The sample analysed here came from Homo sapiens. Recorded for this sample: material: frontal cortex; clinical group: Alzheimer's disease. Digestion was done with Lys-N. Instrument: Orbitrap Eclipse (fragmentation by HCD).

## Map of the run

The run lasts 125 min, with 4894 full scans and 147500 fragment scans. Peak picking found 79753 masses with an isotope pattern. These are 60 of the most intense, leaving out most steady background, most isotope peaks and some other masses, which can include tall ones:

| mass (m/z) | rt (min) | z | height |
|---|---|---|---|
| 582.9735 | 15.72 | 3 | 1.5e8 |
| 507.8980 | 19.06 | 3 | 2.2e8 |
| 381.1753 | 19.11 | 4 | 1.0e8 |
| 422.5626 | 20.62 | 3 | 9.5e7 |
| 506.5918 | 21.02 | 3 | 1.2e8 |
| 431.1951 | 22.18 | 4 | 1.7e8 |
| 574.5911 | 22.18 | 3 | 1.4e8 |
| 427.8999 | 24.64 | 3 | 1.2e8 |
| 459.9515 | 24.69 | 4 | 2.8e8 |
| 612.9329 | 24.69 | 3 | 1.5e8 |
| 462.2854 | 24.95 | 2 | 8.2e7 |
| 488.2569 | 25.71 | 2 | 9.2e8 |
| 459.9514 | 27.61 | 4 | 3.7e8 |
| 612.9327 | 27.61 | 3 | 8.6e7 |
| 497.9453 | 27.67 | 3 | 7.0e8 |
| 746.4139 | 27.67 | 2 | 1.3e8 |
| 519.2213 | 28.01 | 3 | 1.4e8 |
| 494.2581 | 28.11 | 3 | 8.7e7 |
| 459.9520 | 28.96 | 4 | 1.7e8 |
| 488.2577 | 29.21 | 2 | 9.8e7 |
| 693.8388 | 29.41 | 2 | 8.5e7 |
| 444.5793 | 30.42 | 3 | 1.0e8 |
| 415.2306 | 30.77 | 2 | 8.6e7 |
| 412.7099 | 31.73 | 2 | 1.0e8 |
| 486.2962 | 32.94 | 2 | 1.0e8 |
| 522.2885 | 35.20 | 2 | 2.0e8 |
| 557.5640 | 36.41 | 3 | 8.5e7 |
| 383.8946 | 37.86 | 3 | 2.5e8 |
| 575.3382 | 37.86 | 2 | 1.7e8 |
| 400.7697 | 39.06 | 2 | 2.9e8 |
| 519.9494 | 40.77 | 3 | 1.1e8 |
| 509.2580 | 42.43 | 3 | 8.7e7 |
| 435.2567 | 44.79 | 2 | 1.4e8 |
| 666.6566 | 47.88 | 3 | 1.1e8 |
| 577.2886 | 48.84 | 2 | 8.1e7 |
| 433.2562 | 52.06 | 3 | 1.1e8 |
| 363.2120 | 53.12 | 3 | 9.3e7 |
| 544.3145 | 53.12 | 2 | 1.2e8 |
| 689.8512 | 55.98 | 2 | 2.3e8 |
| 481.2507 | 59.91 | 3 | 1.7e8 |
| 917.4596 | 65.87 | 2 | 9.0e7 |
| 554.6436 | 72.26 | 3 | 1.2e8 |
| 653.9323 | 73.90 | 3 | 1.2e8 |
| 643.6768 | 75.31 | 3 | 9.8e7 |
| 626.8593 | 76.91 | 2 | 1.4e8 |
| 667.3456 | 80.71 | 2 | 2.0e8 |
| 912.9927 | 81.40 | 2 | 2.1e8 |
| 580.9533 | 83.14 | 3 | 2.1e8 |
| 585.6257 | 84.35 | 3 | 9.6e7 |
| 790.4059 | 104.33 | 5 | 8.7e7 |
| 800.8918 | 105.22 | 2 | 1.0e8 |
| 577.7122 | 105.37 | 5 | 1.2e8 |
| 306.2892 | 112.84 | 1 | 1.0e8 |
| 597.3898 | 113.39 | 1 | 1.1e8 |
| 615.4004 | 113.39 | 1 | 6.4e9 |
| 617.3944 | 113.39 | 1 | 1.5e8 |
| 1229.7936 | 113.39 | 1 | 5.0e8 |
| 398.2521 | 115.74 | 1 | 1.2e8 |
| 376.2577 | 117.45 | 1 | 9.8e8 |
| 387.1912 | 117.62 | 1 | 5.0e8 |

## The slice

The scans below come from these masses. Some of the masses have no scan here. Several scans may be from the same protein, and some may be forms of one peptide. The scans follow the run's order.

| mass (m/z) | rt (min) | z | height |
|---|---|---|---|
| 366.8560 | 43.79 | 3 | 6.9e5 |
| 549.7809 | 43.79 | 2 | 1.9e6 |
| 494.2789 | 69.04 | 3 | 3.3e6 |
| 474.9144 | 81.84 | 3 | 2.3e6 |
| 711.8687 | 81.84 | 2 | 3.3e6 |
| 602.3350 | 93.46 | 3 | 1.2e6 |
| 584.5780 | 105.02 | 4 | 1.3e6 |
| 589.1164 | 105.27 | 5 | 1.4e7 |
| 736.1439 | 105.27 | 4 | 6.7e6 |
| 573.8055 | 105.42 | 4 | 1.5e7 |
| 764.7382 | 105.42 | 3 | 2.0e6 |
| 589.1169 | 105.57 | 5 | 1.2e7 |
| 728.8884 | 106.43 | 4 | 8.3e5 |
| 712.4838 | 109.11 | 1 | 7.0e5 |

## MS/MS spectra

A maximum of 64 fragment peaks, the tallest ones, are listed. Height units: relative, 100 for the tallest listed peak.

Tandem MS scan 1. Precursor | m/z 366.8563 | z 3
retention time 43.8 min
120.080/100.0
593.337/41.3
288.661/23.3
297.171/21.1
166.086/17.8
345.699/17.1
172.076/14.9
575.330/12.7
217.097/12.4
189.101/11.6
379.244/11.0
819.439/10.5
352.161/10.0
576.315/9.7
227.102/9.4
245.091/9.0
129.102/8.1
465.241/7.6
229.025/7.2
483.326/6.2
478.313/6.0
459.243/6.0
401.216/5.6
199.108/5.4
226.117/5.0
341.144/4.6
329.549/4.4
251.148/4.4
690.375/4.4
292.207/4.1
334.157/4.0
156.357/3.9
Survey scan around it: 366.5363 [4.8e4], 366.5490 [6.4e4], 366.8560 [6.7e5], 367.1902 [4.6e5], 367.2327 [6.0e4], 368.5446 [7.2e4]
Proposed peptide: KLHVDPENF
ID confidence: secure
Peak annotations:
m/z 120.08: imm. F
m/z 166.09: y1
m/z 199.11: int(PE-CO)
m/z 227.10: int(PE)
m/z 251.15: int(LH)
m/z 288.66: b5-NH3 2+
m/z 297.17: b5 2+
m/z 341.14: int(PEN)
m/z 345.70: b6 2+
m/z 352.16: int(HVD)
m/z 379.24: b3
m/z 401.22: b7-H2O 2+
m/z 465.24: int(LHVD)
m/z 478.31: b4
m/z 575.33: b5-H2O
m/z 576.32: b5-NH3
m/z 593.34: b5
m/z 819.44: b7

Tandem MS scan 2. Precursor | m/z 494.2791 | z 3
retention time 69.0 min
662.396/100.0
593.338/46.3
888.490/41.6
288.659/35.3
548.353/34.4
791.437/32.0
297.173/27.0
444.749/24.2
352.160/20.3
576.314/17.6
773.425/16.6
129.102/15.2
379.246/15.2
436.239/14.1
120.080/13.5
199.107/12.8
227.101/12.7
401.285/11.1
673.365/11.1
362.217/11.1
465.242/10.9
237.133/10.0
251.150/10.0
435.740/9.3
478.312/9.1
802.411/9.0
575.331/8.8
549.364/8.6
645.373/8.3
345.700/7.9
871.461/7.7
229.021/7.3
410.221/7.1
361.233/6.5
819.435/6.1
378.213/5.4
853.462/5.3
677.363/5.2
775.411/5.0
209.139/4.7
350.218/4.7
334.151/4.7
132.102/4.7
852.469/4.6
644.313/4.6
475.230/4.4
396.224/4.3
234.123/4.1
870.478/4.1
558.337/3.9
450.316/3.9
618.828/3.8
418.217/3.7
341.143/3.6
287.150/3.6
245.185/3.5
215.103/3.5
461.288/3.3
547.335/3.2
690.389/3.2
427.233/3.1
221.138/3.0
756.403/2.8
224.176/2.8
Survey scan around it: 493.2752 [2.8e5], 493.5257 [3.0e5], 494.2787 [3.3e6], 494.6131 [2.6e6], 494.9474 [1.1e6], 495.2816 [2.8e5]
Against scan 1, the neutral mass is about 382.27 Da heavier. The peaks in common include that scan's b3, b4, b5, b5 2+, b6 2+ and b7. Shifted by that mass: that scan's y1 to 548.35 (y4 here).
Proposed peptide: KLHVDPENFRLL
ID confidence: secure
Peak annotations:
m/z 120.08: imm. F
m/z 132.10: y1
m/z 199.11: int(PE-CO)
m/z 209.14: int(HV-CO)
m/z 215.10: int(VD)
m/z 224.18: b2-H2O
m/z 227.10: int(PE)
m/z 237.13: int(HV)
m/z 245.19: y2
m/z 251.15: int(LH)
m/z 288.66: b5-NH3 2+
m/z 297.17: b5 2+
m/z 341.14: int(PEN)
m/z 345.70: b6 2+
m/z 350.22: int(LHV)
m/z 352.16: int(HVD)
m/z 361.23: b3-H2O
m/z 362.22: b3-NH3
m/z 379.25: b3
m/z 396.22: y6 2+
m/z 401.29: y3
m/z 410.22: b7 2+
m/z 418.22: int(NFR)
m/z 435.74: y7-H2O 2+
m/z 436.24: y7-NH3 2+
m/z 444.75: y7 2+
m/z 450.32: a4
m/z 461.29: b4-NH3
m/z 465.24: int(LHVD)
m/z 478.31: b4
m/z 548.35: y4
m/z 575.33: b5-H2O
m/z 576.31: b5-NH3
m/z 593.34: b5
m/z 618.83: b10 2+
m/z 644.31: int(PENFR)
m/z 645.37: y5-NH3
m/z 662.40: y5
m/z 673.37: b6-NH3
m/z 690.39: b6
m/z 773.43: y6-H2O
m/z 791.44: y6
m/z 802.41: b7-NH3
m/z 819.44: b7
m/z 870.48: y7-H2O
m/z 871.46: y7-NH3
m/z 888.49: y7

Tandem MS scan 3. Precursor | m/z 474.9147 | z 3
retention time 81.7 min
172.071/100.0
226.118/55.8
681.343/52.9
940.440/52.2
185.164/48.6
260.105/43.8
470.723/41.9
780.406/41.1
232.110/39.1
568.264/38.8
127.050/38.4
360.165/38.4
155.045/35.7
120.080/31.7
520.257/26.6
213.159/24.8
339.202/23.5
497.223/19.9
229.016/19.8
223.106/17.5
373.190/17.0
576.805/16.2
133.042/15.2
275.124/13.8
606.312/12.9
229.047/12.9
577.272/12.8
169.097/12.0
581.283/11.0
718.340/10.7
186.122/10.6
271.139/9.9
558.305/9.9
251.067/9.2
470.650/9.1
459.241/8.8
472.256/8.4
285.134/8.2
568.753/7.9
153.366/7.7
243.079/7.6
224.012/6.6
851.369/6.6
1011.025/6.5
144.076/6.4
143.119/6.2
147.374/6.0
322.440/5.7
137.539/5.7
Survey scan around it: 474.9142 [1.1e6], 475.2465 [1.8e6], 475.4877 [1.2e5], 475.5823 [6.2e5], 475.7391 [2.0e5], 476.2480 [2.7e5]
Proposed peptide: GNVLVC[+57.0215]VLAHHFG
ID confidence: secure
Peak annotations:
m/z 120.08: imm. F
m/z 133.04: imm. C(cam)
m/z 144.08: a2
m/z 155.05: b2-NH3
m/z 172.07: b2
m/z 185.16: int(VL-CO)
m/z 213.16: int(VL)
m/z 223.11: y2
m/z 232.11: int(VC[+57.0215]-CO)
m/z 260.11: int(VC[+57.0215])
m/z 271.14: b3
m/z 275.12: int(HH)
m/z 285.13: int(HF)
m/z 360.17: y3
m/z 373.19: int(LVC[+57.0215])
m/z 459.24: int(LAHH)
m/z 470.72: y8 2+
m/z 472.26: int(VLVC[+57.0215])
m/z 497.22: y4
m/z 520.26: y9 2+
m/z 568.26: y5
m/z 576.81: y10 2+
m/z 681.34: y6
m/z 780.41: y7
m/z 940.44: y8

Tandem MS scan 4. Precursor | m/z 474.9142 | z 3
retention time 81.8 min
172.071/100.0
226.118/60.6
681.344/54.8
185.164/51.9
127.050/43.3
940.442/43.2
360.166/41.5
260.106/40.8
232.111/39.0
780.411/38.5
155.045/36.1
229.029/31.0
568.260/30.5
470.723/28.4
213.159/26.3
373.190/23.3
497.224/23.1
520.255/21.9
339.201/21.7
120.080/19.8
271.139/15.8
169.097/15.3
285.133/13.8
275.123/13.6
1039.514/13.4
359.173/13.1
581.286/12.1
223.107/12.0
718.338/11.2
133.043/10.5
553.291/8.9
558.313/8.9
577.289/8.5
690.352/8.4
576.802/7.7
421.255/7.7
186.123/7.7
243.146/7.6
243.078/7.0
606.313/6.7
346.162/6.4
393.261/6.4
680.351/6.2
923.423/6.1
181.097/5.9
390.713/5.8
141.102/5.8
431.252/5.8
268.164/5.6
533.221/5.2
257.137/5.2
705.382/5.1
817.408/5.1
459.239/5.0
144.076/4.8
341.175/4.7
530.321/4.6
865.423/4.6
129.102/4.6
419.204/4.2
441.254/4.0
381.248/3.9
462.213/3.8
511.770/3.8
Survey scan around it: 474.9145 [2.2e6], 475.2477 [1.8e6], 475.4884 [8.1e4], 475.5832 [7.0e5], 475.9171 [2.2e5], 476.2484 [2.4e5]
Same precursor as scan 3 and at about the same time. The peaks in common include that scan's y4, y5, y6, y7, y8, y8 2+, y9 2+ and y10 2+.
Proposed peptide: GNVLVC[+57.0215]VLAHHFG
ID confidence: secure
Peak annotations:
m/z 120.08: imm. F
m/z 133.04: imm. C(cam)
m/z 144.08: a2
m/z 155.05: b2-NH3
m/z 172.07: b2
m/z 185.16: int(VL-CO)
m/z 213.16: int(VL)
m/z 223.11: y2
m/z 232.11: int(VC[+57.0215]-CO)
m/z 243.15: a3
m/z 257.14: int(HF-CO)
m/z 260.11: int(VC[+57.0215])
m/z 271.14: b3
m/z 275.12: int(HH)
m/z 285.13: int(HF)
m/z 341.18: y6 2+
m/z 346.16: int(AHH)
m/z 359.17: int(VC[+57.0215]V)
m/z 360.17: y3
m/z 373.19: int(LVC[+57.0215])
m/z 390.71: y7 2+
m/z 421.26: int(VLAH)
m/z 470.72: y8 2+
m/z 497.22: y4
m/z 520.26: y9 2+
m/z 568.26: y5
m/z 576.80: y10 2+
m/z 681.34: y6
m/z 780.41: y7
m/z 940.44: y8
m/z 1039.51: y9

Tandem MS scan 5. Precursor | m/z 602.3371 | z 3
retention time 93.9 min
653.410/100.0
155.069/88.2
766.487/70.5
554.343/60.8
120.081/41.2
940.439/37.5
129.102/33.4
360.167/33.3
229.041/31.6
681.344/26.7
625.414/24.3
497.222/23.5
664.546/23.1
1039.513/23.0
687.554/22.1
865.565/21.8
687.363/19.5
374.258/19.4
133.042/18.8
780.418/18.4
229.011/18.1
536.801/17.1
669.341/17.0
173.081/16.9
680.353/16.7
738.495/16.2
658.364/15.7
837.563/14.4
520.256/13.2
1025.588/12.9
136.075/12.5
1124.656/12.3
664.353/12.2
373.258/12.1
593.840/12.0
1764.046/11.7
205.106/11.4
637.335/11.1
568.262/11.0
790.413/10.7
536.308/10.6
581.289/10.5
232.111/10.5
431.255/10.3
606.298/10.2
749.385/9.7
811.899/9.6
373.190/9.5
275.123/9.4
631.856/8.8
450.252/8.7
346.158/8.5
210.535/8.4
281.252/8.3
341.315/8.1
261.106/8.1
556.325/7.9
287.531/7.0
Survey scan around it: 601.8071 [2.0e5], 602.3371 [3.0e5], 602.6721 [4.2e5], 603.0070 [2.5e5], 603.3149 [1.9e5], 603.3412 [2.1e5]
Compared with scan 3, this peptide measures about 382.27 Da heavier. Recurring here: scan 3's y3, y4, y5, y6, y7, y8 and y9 2+. Moved by the same mass: that scan's b2 to 554.34 (b5 here), b3 to 653.41 (b6 here).
Proposed peptide: RLLGNVLVC[+57.0215]VLAHHFG
ID confidence: secure
Peak annotations:
m/z 120.08: imm. F
m/z 133.04: imm. C(cam)
m/z 275.12: int(HH)
m/z 360.17: y3
m/z 373.19: int(LVC[+57.0215])
m/z 497.22: y4
m/z 520.26: y9 2+
m/z 554.34: b5
m/z 568.26: y5
m/z 625.41: a6
m/z 653.41: b6
m/z 681.34: y6
m/z 738.50: a7
m/z 766.49: b7
m/z 780.42: y7
m/z 837.56: a8
m/z 865.57: b8
m/z 940.44: y8
m/z 1025.59: b9
m/z 1039.51: y9
m/z 1124.66: b10

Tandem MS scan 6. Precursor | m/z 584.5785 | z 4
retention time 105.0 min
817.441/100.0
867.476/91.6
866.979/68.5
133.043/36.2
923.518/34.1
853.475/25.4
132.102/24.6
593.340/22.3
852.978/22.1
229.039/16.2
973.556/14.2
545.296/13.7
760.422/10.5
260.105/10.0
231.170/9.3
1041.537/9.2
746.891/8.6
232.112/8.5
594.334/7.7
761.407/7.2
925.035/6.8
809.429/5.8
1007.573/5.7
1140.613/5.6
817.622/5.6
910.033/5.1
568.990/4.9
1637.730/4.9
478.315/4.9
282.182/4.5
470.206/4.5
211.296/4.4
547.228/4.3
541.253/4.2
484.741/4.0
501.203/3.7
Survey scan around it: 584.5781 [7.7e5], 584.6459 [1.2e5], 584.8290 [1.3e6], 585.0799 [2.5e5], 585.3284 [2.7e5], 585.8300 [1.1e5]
Relative to scan 2, this peptide measures about 854.47 Da heavier. The peaks in common include scan 2's b4, b5 and y1.
Proposed peptide: KLHVDPENFRLLGNVLVC[+57.0215]VL
ID confidence: probable
Peak annotations:
m/z 132.10: y1
m/z 133.04: imm. C(cam)
m/z 231.17: y2
m/z 232.11: int(VC[+57.0215]-CO)
m/z 260.11: int(VC[+57.0215])
m/z 478.32: b4
m/z 545.30: b14 3+
m/z 593.34: b5
m/z 760.42: b13 2+
m/z 817.44: b14 2+
m/z 866.98: b15 2+
m/z 867.48: b15 2+ 13C
m/z 923.52: b16 2+

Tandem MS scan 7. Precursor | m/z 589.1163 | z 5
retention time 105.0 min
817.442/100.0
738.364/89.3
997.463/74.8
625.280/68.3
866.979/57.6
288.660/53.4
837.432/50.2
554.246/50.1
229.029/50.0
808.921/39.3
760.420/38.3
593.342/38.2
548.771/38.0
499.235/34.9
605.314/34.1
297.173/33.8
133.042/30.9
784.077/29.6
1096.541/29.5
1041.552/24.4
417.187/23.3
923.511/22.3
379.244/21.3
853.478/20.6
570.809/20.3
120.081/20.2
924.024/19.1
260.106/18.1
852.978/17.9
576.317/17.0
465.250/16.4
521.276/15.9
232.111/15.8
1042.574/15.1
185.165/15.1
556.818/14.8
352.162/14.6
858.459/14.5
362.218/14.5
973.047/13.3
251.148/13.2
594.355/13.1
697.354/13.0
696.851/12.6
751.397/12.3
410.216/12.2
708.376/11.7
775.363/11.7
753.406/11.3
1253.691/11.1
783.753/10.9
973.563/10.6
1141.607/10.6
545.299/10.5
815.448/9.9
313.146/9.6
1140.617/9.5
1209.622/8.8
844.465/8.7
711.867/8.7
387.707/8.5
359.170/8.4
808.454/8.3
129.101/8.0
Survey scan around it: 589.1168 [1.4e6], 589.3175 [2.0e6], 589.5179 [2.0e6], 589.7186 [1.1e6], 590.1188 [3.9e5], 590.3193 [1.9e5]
Relative to scan 6, the neutral mass is about 606.26 Da heavier. The peaks in common include scan 6's b5, b13 2+, b14 2+, b14 3+, b15 2+ and b16 2+. Moved by the same mass: scan 6's y1 to 738.36 (y6 here), y2 to 837.43 (y7 here).
Proposed peptide: KLHVDPENFRLLGNVLVC[+57.0215]VLAHH[+57.0215]FG
ID confidence: favoured
Peak annotations:
m/z 120.08: imm. F
m/z 133.04: imm. C(cam)
m/z 232.11: int(VC[+57.0215]-CO)
m/z 251.15: int(LH)
m/z 260.11: int(VC[+57.0215])
m/z 288.66: b5-NH3 2+
m/z 297.17: b5 2+
m/z 313.15: y5 2+
m/z 352.16: int(HVD)
m/z 362.22: b3-NH3
m/z 379.24: b3
m/z 410.22: b7 2+
m/z 417.19: y3
m/z 499.24: y8 2+
m/z 545.30: b14 3+
m/z 548.77: y9 2+
m/z 554.25: y4
m/z 576.32: b5-NH3
m/z 593.34: b5
m/z 605.31: y10 2+
m/z 625.28: y5
m/z 708.38: y18 3+
m/z 711.87: y12 2+
m/z 738.36: y6
m/z 751.40: y19 3+
m/z 760.42: b13 2+
m/z 783.75: y20 3+
m/z 808.92: b14-NH3 2+
m/z 817.44: b14 2+
m/z 837.43: y7
m/z 853.48: y15 2+
m/z 858.46: b15-NH3 2+
m/z 866.98: b15 2+
m/z 923.51: b16 2+
m/z 973.05: b17 2+
m/z 997.46: y8
m/z 1096.54: y9
m/z 1209.62: y10

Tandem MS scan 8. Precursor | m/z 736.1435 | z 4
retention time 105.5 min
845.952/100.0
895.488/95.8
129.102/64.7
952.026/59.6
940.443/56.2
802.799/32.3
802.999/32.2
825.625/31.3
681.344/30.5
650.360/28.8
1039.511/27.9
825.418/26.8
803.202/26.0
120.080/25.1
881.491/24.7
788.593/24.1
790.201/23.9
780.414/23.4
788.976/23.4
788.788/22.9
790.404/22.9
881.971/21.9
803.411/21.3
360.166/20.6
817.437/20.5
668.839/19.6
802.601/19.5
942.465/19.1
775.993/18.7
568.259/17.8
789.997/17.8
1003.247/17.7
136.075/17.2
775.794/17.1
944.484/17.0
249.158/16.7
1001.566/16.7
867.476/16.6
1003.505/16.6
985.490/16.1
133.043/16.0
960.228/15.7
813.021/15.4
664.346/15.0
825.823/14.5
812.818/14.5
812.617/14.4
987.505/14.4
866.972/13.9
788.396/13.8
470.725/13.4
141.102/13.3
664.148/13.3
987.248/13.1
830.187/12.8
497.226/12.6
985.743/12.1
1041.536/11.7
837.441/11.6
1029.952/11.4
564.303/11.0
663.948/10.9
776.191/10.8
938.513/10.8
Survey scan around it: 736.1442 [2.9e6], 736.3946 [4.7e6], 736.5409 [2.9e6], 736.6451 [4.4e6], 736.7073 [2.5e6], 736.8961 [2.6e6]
Proposed peptide: KLH[+57.0215]VDPENFRLLGNVLVC[+57.0215]VLAHHFG
ID confidence: outside chance
Lower-ranked matches: KLHVD[+57.0215]PENFRLLGNVLVC[+57.0215]VLAHHFG - outside chance
These differ only in where the modification sits.
Peak annotations (first sequence):
m/z 120.08: imm. F
m/z 133.04: imm. C(cam)
m/z 360.17: y3
m/z 470.73: y8 2+
m/z 497.23: y4
m/z 564.30: b14 3+
m/z 568.26: y5
m/z 650.36: b5
m/z 681.34: y6
m/z 780.41: y7
m/z 837.44: b14-NH3 2+
m/z 845.95: b14 2+
m/z 895.49: b15 2+
m/z 940.44: y8
m/z 952.03: b16 2+
m/z 1001.57: b17 2+
m/z 1039.51: y9

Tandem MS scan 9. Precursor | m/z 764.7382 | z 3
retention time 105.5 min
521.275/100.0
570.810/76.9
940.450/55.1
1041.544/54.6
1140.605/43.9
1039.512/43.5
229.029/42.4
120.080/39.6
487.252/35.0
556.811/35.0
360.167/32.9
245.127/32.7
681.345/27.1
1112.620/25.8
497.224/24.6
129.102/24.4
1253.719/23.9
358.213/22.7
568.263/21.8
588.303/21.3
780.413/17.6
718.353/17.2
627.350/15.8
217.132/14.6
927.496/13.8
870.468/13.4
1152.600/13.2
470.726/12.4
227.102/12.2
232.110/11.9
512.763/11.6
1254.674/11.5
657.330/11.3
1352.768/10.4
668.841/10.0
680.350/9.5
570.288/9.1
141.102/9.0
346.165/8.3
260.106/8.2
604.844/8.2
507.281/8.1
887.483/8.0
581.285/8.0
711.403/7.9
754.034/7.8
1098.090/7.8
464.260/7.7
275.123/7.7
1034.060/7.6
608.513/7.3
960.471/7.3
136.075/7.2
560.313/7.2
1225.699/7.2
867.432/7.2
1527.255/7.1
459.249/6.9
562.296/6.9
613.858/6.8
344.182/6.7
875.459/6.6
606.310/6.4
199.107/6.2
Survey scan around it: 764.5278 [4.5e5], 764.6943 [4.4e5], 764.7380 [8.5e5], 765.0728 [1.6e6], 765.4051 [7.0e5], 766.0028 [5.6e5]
Relative to scan 5, this peptide measures about 487.20 Da heavier. Recurring here: scan 5's y3, y4, y5, y6, y7, y8 and y9. Shifted by that mass: that scan's b5 to 1041.54 (b9 here), b6 to 1140.61 (b10 here), b8 to 1352.77 (b12 here).
Proposed peptide: PENFRLLGNVLVC[+57.0215]VLAHHFG
ID confidence: secure
Peak annotations:
m/z 120.08: imm. F
m/z 199.11: a2
m/z 227.10: b2
m/z 232.11: int(VC[+57.0215]-CO)
m/z 260.11: int(VC[+57.0215])
m/z 275.12: int(HH)
m/z 360.17: y3
m/z 464.26: b8 2+
m/z 470.73: y8 2+
m/z 497.22: y4
m/z 512.76: b9-NH3 2+
m/z 521.28: b9 2+
m/z 562.30: b10-NH3 2+
m/z 568.26: y5
m/z 570.81: b10 2+
m/z 627.35: b11 2+
m/z 681.35: y6
m/z 780.41: y7
m/z 870.47: b7
m/z 927.50: b8
m/z 940.45: y8
m/z 1039.51: y9
m/z 1041.54: b9
m/z 1098.09: y19 2+
m/z 1112.62: a10
m/z 1140.61: b10
m/z 1152.60: y10
m/z 1225.70: a11
m/z 1253.72: b11
m/z 1352.77: b12

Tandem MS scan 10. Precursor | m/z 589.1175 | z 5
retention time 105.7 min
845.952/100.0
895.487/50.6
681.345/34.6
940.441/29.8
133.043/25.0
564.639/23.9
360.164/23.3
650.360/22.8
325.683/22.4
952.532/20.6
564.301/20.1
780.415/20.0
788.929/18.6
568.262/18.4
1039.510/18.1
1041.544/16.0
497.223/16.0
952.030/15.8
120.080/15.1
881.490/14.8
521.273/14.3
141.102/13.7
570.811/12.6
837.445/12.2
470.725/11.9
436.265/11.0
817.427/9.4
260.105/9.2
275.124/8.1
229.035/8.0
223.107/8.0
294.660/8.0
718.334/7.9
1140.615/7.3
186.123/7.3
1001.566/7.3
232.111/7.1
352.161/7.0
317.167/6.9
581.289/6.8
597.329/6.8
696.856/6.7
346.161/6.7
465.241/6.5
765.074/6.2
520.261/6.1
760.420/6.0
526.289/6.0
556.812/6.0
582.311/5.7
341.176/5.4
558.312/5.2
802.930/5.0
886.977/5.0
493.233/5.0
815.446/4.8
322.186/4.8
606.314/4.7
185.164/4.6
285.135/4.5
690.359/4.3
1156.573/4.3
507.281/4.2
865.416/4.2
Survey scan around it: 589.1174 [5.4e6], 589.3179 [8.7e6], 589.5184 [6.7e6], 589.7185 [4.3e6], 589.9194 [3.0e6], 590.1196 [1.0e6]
Relative to scan 9, the neutral mass is about 649.36 Da heavier. The peaks in common include scan 9's y3, y4, y5, y6, y7, y8, y8 2+ and y9. Moved by the same mass, divided by the ion's charge: that scan's b8 2+ to 788.93 (b13 2+ here), b9 2+ to 845.95 (b14 2+ here), b10 2+ to 895.49 (b15 2+ here), b11 2+ to 952.03 (b16 2+ here).
Proposed peptide: [+57.0215]-KLHVDPENFRLLGNVLVC[+57.0215]VLAHHFG
ID confidence: favoured
Lower-ranked matches: K[+57.0215]LHVDPENFRLLGNVLVC[+57.0215]VLAHHFG - outside chance
These differ only in where the modification sits.
Peak annotations (first sequence):
m/z 120.08: imm. F
m/z 133.04: imm. C(cam)
m/z 141.10: b2-H2O 2+
m/z 186.12: b1
m/z 223.11: y2
m/z 232.11: int(VC[+57.0215]-CO)
m/z 260.11: int(VC[+57.0215])
m/z 275.12: int(HH)
m/z 285.14: int(HF)
m/z 317.17: b5-NH3 2+
m/z 322.19: int(LAH)
m/z 325.68: b5 2+
m/z 341.18: y6 2+
m/z 346.16: int(AHH)
m/z 352.16: int(HVD)
m/z 360.16: y3
m/z 436.27: b3
m/z 465.24: int(LHVD)
m/z 470.73: y8 2+
m/z 497.22: y4
m/z 507.28: b12 3+
m/z 520.26: y9 2+
m/z 526.29: b13 3+
m/z 564.30: b14 3+
m/z 564.64: b14 3+ 13C
m/z 568.26: y5
m/z 597.33: b15 3+
m/z 650.36: b5
m/z 681.35: y6
m/z 760.42: b12 2+
m/z 780.42: y7
m/z 788.93: b13 2+
m/z 837.45: b14-NH3 2+
m/z 845.95: b14 2+
m/z 886.98: b15-NH3 2+
m/z 895.49: b15 2+
m/z 940.44: y8
m/z 952.03: b16 2+
m/z 952.53: b16 2+ 13C
m/z 1001.57: b17 2+
m/z 1039.51: y9

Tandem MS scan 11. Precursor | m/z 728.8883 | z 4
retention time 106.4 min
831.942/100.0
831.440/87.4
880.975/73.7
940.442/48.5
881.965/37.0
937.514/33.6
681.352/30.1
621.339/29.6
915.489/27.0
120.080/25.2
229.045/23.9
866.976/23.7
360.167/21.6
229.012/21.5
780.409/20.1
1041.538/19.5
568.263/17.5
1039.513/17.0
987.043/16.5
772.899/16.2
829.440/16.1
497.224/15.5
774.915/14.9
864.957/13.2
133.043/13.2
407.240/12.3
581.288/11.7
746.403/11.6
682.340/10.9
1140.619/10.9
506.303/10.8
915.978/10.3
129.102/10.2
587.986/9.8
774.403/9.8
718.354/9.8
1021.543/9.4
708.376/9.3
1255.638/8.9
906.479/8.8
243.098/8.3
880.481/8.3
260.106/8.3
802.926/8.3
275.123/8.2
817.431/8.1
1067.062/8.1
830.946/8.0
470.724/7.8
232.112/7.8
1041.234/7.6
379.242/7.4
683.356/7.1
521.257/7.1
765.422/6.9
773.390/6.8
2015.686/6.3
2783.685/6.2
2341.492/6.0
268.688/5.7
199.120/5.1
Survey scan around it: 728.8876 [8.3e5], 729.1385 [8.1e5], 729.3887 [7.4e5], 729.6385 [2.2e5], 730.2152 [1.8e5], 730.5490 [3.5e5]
Relative to scan 9, the neutral mass is about 620.33 Da heavier. Recurring here: that scan's y3, y4, y5, y6, y7, y8, y8 2+ and y9. Moved by the same mass, divided by the ion's charge: that scan's b9 2+ to 831.44 (b14 2+ here), b10 2+ to 880.98 (b15 2+ here), b11 2+ to 937.51 (b16 2+ here).
Proposed peptide: [+27.9949]-KLHVDPENFRLLGNVLVC[+57.0215]VLAHHFG
ID confidence: uncertain
Peak annotations:
m/z 120.08: imm. F
m/z 129.10: a1
m/z 133.04: imm. C(cam)
m/z 232.11: int(VC[+57.0215]-CO)
m/z 260.11: int(VC[+57.0215])
m/z 275.12: int(HH)
m/z 360.17: y3
m/z 379.24: a3
m/z 407.24: b3
m/z 470.72: y8 2+
m/z 497.22: y4
m/z 506.30: b4
m/z 568.26: y5
m/z 621.34: b5
m/z 681.35: y6
m/z 683.36: y12 2+
m/z 765.42: b13-H2O 2+
m/z 780.41: y7
m/z 831.44: b14 2+
m/z 831.94: b14 2+ 13C
m/z 880.98: b15 2+
m/z 937.51: b16 2+
m/z 940.44: y8
m/z 987.04: b17 2+
m/z 1039.51: y9
m/z 1067.06: b18 2+

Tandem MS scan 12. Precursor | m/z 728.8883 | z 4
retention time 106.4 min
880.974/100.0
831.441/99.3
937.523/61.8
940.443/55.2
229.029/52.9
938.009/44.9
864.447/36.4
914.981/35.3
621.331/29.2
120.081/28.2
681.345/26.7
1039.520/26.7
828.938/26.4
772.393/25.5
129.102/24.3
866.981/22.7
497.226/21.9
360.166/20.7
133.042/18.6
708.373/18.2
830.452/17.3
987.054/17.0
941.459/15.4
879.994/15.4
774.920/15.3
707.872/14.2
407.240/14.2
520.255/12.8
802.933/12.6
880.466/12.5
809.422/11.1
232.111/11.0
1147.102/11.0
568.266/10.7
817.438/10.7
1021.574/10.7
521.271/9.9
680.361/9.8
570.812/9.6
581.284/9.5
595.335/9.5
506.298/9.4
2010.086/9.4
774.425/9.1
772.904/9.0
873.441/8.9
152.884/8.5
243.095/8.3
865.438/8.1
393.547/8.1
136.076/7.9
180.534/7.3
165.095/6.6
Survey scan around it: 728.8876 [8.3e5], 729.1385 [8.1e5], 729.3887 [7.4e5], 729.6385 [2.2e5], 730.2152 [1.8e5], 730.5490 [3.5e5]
Proposed peptide: not identified

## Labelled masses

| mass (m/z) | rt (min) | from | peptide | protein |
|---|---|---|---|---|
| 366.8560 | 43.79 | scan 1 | KLHVDPENF | HBB (or a close relative) |
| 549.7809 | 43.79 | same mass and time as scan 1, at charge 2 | KLHVDPENF | HBB (or a close relative) |
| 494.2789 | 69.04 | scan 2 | KLHVDPENFRLL | HBB (or a close relative) |
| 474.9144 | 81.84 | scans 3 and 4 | GNVLVC[+57.0215]VLAHHFG | HBB (or a close relative) |
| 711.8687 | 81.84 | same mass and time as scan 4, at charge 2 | GNVLVC[+57.0215]VLAHHFG | HBB (or a close relative) |
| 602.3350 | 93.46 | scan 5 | RLLGNVLVC[+57.0215]VLAHHFG | HBB (or a close relative) |
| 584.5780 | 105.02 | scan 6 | KLHVDPENFRLLGNVLVC[+57.0215]VL | HBB (or a close relative) |
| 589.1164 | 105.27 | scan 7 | KLHVDPENFRLLGNVLVC[+57.0215]VLAHH[+57.0215]FG (uncertain) | HBB (or a close relative), if the peptide is right |
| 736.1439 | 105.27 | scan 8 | KLH[+57.0215]VDPENFRLLGNVLVC[+57.0215]VLAHHFG (only a guess) | HBB (or a close relative), if the peptide is right |
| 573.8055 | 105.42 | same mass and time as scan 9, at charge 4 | PENFRLLGNVLVC[+57.0215]VLAHHFG | HBB (or a close relative) |
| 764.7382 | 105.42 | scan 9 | PENFRLLGNVLVC[+57.0215]VLAHHFG | HBB (or a close relative) |
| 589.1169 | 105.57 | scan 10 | [+57.0215]-KLHVDPENFRLLGNVLVC[+57.0215]VLAHHFG (site uncertain) | HBB (or a close relative) |
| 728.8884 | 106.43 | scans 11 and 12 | [+27.9949]-KLHVDPENFRLLGNVLVC[+57.0215]VLAHHFG (uncertain) | HBB (or a close relative), if the peptide is right |
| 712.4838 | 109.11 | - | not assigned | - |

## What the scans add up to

- Scans 1, 2, 3, 4, 5, 6, 9 and 10: 7 peptides of Hemoglobin subunit beta (HBB, P68871). These scans cover residues 96-120 of its 147 residues. 3 of the peptides could also come from a close relative. Scans 7, 8 and 11 may belong here too.